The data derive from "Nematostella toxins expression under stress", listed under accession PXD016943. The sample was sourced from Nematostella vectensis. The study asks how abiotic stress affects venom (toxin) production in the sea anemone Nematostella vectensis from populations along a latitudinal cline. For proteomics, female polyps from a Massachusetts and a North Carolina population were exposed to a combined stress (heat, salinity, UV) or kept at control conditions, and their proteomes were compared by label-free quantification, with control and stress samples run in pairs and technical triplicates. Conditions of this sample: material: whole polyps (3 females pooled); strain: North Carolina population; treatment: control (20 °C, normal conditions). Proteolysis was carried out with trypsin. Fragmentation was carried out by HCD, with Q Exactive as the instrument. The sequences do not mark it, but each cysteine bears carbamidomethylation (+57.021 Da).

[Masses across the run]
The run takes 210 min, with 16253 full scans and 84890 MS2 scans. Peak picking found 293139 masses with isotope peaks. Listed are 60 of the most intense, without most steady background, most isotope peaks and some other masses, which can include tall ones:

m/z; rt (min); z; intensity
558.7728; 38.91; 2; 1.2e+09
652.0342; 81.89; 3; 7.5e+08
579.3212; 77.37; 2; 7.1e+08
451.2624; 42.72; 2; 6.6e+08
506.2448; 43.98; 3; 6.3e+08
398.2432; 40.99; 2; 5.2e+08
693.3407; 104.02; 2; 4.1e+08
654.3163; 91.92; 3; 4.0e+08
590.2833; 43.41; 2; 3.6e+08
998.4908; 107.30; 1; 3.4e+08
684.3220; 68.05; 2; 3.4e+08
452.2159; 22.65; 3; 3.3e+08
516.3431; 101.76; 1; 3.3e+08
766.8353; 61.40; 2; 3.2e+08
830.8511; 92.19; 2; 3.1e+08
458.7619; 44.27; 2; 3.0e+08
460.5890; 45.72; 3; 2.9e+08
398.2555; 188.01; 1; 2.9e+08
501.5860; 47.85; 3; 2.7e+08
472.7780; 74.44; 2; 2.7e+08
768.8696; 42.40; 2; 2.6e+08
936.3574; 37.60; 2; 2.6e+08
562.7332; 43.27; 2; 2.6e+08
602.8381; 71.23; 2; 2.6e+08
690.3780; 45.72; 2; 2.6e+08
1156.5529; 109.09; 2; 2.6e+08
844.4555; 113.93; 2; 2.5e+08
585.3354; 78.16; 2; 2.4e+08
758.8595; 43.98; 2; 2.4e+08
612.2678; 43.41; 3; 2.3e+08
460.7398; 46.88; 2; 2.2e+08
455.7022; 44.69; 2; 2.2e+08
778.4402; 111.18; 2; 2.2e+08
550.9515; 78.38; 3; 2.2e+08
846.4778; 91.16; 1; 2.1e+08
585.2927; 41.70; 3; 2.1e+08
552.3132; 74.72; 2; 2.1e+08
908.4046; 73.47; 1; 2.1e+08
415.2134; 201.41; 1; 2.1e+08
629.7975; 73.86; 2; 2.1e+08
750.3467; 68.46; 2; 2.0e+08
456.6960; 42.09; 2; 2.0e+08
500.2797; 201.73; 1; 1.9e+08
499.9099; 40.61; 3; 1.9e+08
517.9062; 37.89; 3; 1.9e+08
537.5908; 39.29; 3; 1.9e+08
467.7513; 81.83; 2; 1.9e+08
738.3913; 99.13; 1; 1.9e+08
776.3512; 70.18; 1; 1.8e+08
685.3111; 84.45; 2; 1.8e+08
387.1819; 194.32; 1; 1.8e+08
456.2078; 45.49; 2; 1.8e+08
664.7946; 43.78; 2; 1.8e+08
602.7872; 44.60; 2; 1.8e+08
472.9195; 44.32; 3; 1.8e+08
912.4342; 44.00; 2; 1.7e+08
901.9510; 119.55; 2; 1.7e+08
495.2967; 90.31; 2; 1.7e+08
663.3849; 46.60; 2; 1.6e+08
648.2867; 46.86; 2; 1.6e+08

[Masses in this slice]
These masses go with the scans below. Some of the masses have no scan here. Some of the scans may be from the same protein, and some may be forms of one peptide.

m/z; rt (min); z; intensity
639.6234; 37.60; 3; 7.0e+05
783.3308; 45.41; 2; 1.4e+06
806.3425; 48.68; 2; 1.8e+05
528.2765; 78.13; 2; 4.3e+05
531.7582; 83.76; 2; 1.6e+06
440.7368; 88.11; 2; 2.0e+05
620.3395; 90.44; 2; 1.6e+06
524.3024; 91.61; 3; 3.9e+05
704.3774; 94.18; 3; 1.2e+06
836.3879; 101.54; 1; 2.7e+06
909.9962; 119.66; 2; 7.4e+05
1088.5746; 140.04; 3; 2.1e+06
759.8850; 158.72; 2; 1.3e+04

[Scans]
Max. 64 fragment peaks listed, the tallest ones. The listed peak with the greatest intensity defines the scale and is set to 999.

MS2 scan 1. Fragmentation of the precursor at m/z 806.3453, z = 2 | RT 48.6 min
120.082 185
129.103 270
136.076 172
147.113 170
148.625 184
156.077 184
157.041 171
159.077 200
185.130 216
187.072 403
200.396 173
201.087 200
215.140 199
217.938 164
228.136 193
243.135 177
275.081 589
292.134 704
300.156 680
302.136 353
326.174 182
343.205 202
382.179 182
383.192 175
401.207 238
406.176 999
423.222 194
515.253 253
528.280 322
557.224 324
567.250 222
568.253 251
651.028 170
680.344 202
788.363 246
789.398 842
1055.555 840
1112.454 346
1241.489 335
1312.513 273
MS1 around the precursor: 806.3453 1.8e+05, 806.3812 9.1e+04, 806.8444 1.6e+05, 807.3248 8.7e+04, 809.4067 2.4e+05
Annotation:
  147.113 y1 +K
  423.222 y3 +FE
  1112.454 y10
  1241.489 y11 +E
  1312.513 y12 +A
  187.072 b2 +GE
  300.156 b3 +I
  129.103 y1-H2O
  159.077 a2
  120.082 imm F
Suggested sequence: GEIAEDSGDDAEFEK (confidence 85%)
Source protein: Gelsolin-like domain-containing protein (NEMVEDRAFT_v1g113215, A7SCC4)

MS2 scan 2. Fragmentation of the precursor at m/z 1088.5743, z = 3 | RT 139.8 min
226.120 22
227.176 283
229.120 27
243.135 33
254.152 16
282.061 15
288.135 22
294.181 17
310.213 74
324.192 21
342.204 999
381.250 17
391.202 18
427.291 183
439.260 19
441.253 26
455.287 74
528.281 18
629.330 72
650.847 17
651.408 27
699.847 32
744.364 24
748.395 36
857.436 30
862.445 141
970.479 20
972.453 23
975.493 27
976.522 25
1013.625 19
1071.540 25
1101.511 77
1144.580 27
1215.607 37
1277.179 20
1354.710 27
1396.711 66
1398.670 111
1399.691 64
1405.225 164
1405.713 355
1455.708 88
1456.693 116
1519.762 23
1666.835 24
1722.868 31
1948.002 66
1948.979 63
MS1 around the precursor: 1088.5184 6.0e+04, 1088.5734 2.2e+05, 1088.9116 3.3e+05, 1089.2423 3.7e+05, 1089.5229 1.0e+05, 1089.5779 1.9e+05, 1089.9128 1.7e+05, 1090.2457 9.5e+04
Annotation:
  294.181 y2 +FK
  441.253 y3 +F
  528.281 y4 +S
  629.330 y5 +T
  744.364 y6 +D
  857.436 y7 +I
  972.453 y8 +D
  1101.511 y9 +E
  1398.670 y12 +PTV
  699.847 y12++
  1455.708 y13 +G
  1722.868 y16 +GPL
  1948.002 y18 +PQ
  1405.225 y26++
  227.176 b2 +IL
  342.204 b3 +D
  455.287 b4 +I
  651.408 b6 +PV
  1396.711 y26-NH3++
  324.192 b3-H2O
  427.291 a4
  226.120 int(PQ)
  229.120 int(LD)
  310.213 int(IPV)
  381.250 int(PVLA)
Suggested sequence: ILDIPVLATEHNPQGPLGPTVEDIDTSFFK (confidence 99%)
Source protein: Isochorismatase-like domain-containing protein (NEMVEDRAFT_v1g159424, A7RJ93)

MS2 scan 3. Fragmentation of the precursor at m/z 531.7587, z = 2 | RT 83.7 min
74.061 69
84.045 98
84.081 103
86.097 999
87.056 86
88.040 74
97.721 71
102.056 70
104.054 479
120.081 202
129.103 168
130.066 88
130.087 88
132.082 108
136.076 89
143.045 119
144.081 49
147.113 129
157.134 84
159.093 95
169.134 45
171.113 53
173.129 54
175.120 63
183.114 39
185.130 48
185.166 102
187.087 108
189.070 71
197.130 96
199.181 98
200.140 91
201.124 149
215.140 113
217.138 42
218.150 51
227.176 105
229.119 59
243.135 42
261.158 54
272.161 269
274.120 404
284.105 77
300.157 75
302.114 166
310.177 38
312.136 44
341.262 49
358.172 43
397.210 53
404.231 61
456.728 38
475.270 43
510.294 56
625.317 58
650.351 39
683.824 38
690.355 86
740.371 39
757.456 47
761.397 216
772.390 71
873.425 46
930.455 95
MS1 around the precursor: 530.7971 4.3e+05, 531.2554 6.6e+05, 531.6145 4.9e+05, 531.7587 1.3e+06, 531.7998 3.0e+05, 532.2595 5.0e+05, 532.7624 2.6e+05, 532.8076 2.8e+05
Annotation:
  147.113 y1 +K
  218.150 y2 +A
  404.231 y3 +W
  475.270 y4 +A
  690.355 y6 +NT
  761.397 y7 +A
  302.114 b2 +DW
  129.103 y1-H2O
  130.087 y1-NH3
  200.140 y2-H2O
  201.124 y2-NH3
  930.455 y8-NH3
  284.105 b2-H2O
  88.040 a1
  274.120 a2
  358.172 int(ANTA)
  74.061 imm T
  84.081 imm K-NH3
  87.056 imm N
  159.093 imm W
Suggested sequence: DWANTAWAK (confidence 99%)
Source protein: Tetraspanin (NEMVEDRAFT_v1g233307, A7SK24)

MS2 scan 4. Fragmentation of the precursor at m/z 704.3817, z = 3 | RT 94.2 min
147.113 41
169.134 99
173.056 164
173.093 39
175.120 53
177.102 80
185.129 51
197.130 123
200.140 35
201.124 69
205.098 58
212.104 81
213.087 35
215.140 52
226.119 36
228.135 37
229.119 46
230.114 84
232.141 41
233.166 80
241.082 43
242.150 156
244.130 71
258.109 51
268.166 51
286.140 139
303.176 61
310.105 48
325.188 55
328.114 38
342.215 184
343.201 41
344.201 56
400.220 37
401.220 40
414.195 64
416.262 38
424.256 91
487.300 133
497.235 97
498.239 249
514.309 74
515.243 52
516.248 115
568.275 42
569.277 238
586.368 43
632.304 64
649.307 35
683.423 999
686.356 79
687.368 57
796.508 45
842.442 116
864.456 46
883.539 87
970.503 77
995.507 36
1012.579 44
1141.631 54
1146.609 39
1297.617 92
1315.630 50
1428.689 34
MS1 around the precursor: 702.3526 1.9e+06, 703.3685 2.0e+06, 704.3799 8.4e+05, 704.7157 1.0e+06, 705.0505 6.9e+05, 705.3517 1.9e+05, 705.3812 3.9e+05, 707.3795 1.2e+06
Annotation:
  175.120 y1 +R
  232.141 y2 +G
  303.176 y3 +A
  416.262 y4 +L
  487.300 y5 +A
  586.368 y6 +V
  683.423 y7 +P
  342.215 y7++
  796.508 y8 +I
  883.539 y9 +S
  1012.579 y10 +E
  1141.631 y11 +E
  205.098 b2 +GF
  632.304 b6
  842.442 b8 +PI
  970.503 b9 +Q
  1315.630 b12 +EES
  1297.617 b12-H2O
  649.307 b12-H2O++
  177.102 a2
  169.134 int(PV-CO)
  185.129 int(AL)
  197.130 int(PV)
  201.124 int(SI)
  230.114 int(QE-CO)
  242.150 int(IQ)
  244.130 int(DK)
  258.109 int(QE)
  268.166 int(PVA)
Suggested sequence: GFDKPSPIQEESIPVALAGR (confidence 99%)
Source protein: RNA helicase (NEMVEDRAFT_v1g167719, A7S8H2)

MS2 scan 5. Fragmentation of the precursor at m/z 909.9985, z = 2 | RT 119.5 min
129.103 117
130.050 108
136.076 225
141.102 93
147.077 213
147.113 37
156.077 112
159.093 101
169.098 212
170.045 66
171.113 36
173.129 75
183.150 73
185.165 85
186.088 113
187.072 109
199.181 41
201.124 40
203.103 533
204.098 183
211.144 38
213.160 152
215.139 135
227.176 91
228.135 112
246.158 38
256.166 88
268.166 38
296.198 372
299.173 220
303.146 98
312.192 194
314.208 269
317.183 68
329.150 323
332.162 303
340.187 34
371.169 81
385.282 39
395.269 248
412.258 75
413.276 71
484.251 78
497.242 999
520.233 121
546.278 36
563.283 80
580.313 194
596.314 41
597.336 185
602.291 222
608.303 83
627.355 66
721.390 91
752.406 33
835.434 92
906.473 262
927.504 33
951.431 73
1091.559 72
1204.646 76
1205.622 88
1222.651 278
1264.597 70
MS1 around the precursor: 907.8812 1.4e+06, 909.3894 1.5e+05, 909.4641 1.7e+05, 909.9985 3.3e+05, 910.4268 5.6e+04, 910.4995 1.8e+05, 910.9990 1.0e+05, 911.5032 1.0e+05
Annotation:
  147.077 y1 +Q
  204.098 y2 +G
  317.183 y3 +L
  1222.651 y12
  227.176 b2 +LL
  412.258 b4 +AN
  597.336 b6 +NA
  906.473 b9 +PPD
  1091.559 b11 +QG
  1204.646 b12 +L
  130.050 y1-NH3
  186.088 y2-H2O
  187.072 y2-NH3
  299.173 y3-H2O
  1205.622 y12-NH3
  580.313 b6-NH3
  199.181 a2
  371.169 int(ANNA)
  608.303 int(PPDQGL)
Suggested sequence: LLANNAPPDQGLINALGQ (confidence 99%)
Source protein: Isochorismatase-like domain-containing protein (NEMVEDRAFT_v1g159424, A7RJ93)

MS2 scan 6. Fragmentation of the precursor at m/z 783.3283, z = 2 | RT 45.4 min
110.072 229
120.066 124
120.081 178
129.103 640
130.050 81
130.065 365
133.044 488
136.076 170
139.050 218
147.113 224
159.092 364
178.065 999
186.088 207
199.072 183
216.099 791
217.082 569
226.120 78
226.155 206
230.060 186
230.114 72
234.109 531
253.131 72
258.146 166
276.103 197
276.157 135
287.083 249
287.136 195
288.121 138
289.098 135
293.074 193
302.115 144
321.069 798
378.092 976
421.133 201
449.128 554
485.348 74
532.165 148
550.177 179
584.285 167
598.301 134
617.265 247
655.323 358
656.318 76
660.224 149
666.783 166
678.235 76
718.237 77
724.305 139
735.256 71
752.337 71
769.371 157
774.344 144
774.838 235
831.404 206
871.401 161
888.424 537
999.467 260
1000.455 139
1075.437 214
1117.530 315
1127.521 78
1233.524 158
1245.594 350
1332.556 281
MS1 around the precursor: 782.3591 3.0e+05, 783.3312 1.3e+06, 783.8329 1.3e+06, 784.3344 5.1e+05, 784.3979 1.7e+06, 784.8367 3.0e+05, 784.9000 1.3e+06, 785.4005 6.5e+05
Annotation:
  120.066 y1 +T
  234.109 y2 +N
  831.404 y7
  888.424 y8 +G
  1117.530 y10 +TQ
  1245.594 y12 +GA
  321.069 b2 +CC
  378.092 b3 +G
  449.128 b4 +A
  550.177 b5 +T
  678.235 b6 +Q
  735.256 b7 +G
  1075.437 b10 +PKD
  1332.556 b12 +WA
  666.783 b12++
  216.099 y2-H2O
  217.082 y2-NH3
  287.136 y3-H2O
  288.121 y3-NH3
  871.401 y8-NH3
  532.165 b5-H2O
  660.224 b6-H2O
  718.237 b7-NH3
  133.044 a1
  293.074 a2
  421.133 a4
  186.088 int(QG)
  226.155 int(PK)
  230.114 int(TQ)
  289.098 int(CGA)
  302.115 int(DW)
  598.301 int(PKDWA)
  159.092 imm W
Suggested sequence: CCGATQGPKDWANT (confidence 99%)
Source protein: Tetraspanin (NEMVEDRAFT_v1g233307, A7SK24)

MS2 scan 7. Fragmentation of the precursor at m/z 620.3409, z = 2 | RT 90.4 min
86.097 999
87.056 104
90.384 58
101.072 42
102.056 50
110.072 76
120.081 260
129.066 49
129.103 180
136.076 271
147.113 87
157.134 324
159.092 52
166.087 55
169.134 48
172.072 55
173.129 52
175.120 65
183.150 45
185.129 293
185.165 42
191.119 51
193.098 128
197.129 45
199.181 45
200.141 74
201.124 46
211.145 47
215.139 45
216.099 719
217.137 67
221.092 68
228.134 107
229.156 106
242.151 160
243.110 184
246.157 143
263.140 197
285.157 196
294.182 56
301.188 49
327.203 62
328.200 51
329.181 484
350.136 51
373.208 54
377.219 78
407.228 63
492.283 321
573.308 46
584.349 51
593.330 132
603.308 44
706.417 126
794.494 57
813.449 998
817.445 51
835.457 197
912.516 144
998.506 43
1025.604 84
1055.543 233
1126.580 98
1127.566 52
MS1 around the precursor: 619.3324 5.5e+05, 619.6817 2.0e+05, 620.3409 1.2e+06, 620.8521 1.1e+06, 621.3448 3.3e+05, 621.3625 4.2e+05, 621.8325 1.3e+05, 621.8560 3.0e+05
Annotation:
  147.113 y1 +K
  294.182 y2 +F
  492.283 y4 +PT
  593.330 y5 +T
  706.417 y6 +L
  835.457 y7 +E
  1055.543 y9 +GY
  1126.580 y10 +A
  185.129 b2 +LA
  242.151 b3 +G
  129.103 y1-H2O
  377.219 y3-H2O
  817.445 y7-H2O
  157.134 a2
  101.072 int(AG-CO)
  129.066 int(AG)
  193.098 int(GY-CO)
  197.129 int(LT-H2O)
  215.139 int(LT)
  221.092 int(GY)
  350.136 int(GYE)
  86.097 imm L/I
  102.056 imm E
  120.081 imm F
  136.076 imm Y
Suggested sequence: LAGYELTPTFK (confidence 99%)
Source protein: Uncharacterized protein (NEMVEDRAFT_v1g229200, A7S1T2)

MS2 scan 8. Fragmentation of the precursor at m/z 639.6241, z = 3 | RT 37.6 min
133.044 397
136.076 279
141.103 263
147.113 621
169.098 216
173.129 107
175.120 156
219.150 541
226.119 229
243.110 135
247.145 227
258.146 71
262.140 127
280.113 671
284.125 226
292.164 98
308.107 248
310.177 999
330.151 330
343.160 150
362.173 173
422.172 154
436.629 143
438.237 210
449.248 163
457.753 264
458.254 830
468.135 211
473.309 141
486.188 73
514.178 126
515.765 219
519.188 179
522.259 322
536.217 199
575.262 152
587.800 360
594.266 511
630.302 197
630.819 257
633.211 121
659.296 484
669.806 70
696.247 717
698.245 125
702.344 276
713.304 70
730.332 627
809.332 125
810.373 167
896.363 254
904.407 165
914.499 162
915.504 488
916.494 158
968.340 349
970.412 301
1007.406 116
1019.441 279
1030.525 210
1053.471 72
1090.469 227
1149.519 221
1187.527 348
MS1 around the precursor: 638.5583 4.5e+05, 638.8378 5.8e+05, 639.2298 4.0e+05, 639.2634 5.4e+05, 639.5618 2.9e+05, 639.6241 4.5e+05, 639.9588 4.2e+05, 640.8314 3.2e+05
Annotation:
  147.113 y1 +K
  438.237 y3 +YQ
  702.344 y5 +TY
  904.407 y7 +SD
  1019.441 y8 +D
  1090.469 y9 +A
  1187.527 y10 +P
  594.266 y10++
  659.296 b7
  330.151 b7++
  730.332 b8 +A
  258.146 y2-NH3
  343.160 y5-NH3++
  713.304 b8-NH3
  226.119 int(GAP)
  243.110 int(NGA)
  284.125 int(PAD)
  486.188 int(PADSD)
  133.044 imm C(cam)
  136.076 imm Y
Suggested sequence: KAAGCNGAPADSDTYYQK (confidence 90%)
Source protein: Tetraspanin (NEMVEDRAFT_v1g233307, A7SK24)

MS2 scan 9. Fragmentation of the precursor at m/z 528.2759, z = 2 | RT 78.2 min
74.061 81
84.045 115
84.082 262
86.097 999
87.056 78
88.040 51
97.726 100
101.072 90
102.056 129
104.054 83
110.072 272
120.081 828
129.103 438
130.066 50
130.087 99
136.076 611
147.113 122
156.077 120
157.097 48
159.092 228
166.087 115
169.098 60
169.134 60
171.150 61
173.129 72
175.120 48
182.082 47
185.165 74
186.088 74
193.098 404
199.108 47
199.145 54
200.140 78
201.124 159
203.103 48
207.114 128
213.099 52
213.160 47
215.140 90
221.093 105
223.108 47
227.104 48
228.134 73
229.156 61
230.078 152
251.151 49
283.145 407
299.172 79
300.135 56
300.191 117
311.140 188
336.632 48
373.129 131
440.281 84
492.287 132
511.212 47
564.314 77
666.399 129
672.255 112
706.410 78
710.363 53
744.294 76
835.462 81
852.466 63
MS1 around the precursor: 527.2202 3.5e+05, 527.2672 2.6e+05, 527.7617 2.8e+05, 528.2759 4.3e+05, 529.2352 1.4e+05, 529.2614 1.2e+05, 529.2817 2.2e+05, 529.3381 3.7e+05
Relative to scan 7, the neutral mass is about 184.13 Da lighter. The peaks in common include scan 7's y1, y4, y6 and y7.
Annotation:
  147.113 y1 +K
  492.287 y4 +PTF
  706.410 y6 +LT
  835.462 y7 +E
  221.093 b2 +GY
  129.103 y1-H2O
  130.087 y1-NH3
  193.098 a2
  74.061 imm T
  84.045 imm E-H2O
  84.082 imm K-NH3
  86.097 imm L/I
  102.056 imm E
  120.081 imm F
  136.076 imm Y
Suggested sequence: GYELTPTFK (confidence 50%)
Source protein: Uncharacterized protein (NEMVEDRAFT_v1g229200, A7S1T2), if the peptide is right

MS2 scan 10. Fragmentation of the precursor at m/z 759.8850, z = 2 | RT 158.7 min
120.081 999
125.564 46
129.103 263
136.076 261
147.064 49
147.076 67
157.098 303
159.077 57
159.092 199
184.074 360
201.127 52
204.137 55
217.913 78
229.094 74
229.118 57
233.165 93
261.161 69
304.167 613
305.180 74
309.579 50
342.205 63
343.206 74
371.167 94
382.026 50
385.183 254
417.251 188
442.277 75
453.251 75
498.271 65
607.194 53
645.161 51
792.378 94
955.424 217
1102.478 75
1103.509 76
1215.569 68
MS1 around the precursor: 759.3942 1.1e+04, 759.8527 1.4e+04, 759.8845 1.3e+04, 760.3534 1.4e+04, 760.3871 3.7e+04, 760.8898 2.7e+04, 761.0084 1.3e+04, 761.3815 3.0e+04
Annotation:
  204.137 y2 +GK
  305.180 y3 +T
  792.378 y8
  955.424 y9 +Y
  1215.569 y11 +LF
  157.098 b1 +(+43.01)-L
  304.167 b2 +F
  417.251 b3 +L
  129.103 a1
  159.077 int(TG)
  233.165 int(FL-CO)
  261.161 int(FL)
  120.081 imm F
  136.076 imm Y
Suggested sequence: (+43.01)-LFLFYDGESVTGK (confidence 90%)
Source protein: Uncharacterized protein (NEMVEDRAFT_v1g229200, A7S1T2)

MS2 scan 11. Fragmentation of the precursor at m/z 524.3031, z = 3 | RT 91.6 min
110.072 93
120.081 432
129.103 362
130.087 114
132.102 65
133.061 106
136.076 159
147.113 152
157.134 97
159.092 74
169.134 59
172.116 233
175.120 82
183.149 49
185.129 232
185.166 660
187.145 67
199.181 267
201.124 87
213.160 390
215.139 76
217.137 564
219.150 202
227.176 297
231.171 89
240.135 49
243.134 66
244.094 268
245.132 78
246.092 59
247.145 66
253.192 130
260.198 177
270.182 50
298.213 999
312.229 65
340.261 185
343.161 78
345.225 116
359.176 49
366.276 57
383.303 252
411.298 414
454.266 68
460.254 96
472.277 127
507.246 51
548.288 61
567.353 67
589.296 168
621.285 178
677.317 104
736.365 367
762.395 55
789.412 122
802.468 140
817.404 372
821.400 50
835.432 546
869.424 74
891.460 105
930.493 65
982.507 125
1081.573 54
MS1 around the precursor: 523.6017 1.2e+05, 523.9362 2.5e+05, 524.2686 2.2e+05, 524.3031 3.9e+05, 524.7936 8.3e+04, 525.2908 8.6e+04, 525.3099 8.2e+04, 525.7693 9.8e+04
Annotation:
  147.113 y1 +K
  548.288 y4 +CLQ
  891.460 y7 +TLE
  567.353 b5
  129.103 y1-H2O
  130.087 y1-NH3
Suggested sequence: LKDLPITLECLQK (confidence 65%)
Source protein: Transcription elongation factor (NEMVEDRAFT_v1g193553, A7SU34), if the peptide is right

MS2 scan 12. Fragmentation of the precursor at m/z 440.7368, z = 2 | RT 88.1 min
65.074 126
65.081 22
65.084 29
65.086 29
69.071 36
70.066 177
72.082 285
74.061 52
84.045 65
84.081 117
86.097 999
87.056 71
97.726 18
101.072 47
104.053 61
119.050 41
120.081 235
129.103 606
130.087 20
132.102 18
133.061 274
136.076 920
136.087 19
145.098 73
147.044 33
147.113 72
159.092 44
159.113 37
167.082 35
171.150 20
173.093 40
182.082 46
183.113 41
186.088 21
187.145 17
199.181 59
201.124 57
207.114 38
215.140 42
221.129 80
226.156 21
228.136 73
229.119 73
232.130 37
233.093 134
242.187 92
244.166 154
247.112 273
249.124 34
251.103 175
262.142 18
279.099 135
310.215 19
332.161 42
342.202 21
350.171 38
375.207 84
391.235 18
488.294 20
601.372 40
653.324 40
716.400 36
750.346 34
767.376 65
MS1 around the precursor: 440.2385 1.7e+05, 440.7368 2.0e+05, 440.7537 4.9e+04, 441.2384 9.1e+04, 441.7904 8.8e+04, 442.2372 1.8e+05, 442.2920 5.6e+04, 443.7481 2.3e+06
Annotation:
  147.113 y1 +K
  244.166 y2 +P
  391.235 y3 +F
  653.324 y5 +FD
  767.376 y6 +N
  228.136 b2 +IN
  375.207 b3 +F
  129.103 y1-H2O
  130.087 y1-NH3
  226.156 y2-H2O
  750.346 y6-NH3
  70.066 imm P
  84.081 imm K-NH3
  86.097 imm L/I
  87.056 imm N
  120.081 imm F
Suggested sequence: INFDFPK (confidence 90%)
Source protein: RNA helicase (NEMVEDRAFT_v1g167719, A7S8H2)

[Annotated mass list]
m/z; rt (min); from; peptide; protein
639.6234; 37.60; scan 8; KAAGCNGAPADSDTYYQK; Tetraspanin (A7SK24)
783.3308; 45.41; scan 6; CCGATQGPKDWANT; Tetraspanin (A7SK24)
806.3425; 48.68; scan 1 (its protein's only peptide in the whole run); GEIAEDSGDDAEFEK; Gelsolin-like domain-containing protein (A7SCC4) (rests on one peptide)
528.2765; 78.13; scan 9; GYELTPTFK (uncertain); Uncharacterized protein (A7S1T2), if the peptide is right
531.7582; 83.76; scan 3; DWANTAWAK; Tetraspanin (A7SK24)
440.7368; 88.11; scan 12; INFDFPK; RNA helicase (A7S8H2)
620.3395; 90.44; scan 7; LAGYELTPTFK; Uncharacterized protein (A7S1T2)
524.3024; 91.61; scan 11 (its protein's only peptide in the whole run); LKDLPITLECLQK (uncertain); Transcription elongation factor (A7SU34), if the peptide is right (rests on one peptide)
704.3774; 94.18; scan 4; GFDKPSPIQEESIPVALAGR; RNA helicase (A7S8H2)
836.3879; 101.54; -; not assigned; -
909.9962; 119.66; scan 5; LLANNAPPDQGLINALGQ; Isochorismatase-like domain-containing protein (A7RJ93)
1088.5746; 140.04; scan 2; ILDIPVLATEHNPQGPLGPTVEDIDTSFFK; Isochorismatase-like domain-containing protein (A7RJ93)
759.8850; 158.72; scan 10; (+43.01)-LFLFYDGESVTGK; Uncharacterized protein (A7S1T2)

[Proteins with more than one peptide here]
- Scans 2 and 5: 2 peptides of Isochorismatase-like domain-containing protein (NEMVEDRAFT_v1g159424, A7RJ93). These scans cover residues 48-77 and 186-203 of its 203 residues.
- Scans 3, 6 and 8: 3 peptides of Tetraspanin (NEMVEDRAFT_v1g233307, A7SK24). These scans cover residues 148-165 and 180-197 of its 244 residues.
- Scans 4 and 12: 2 peptides of RNA helicase (NEMVEDRAFT_v1g167719, A7S8H2). These scans cover residues 66-85 and 357-363 of its 432 residues.
- Scans 7 and 10: 2 peptides of Uncharacterized protein (NEMVEDRAFT_v1g229200, A7S1T2). These scans cover residues 37-49 and 237-247 of its 311 residues. Scan 9 may belong here too.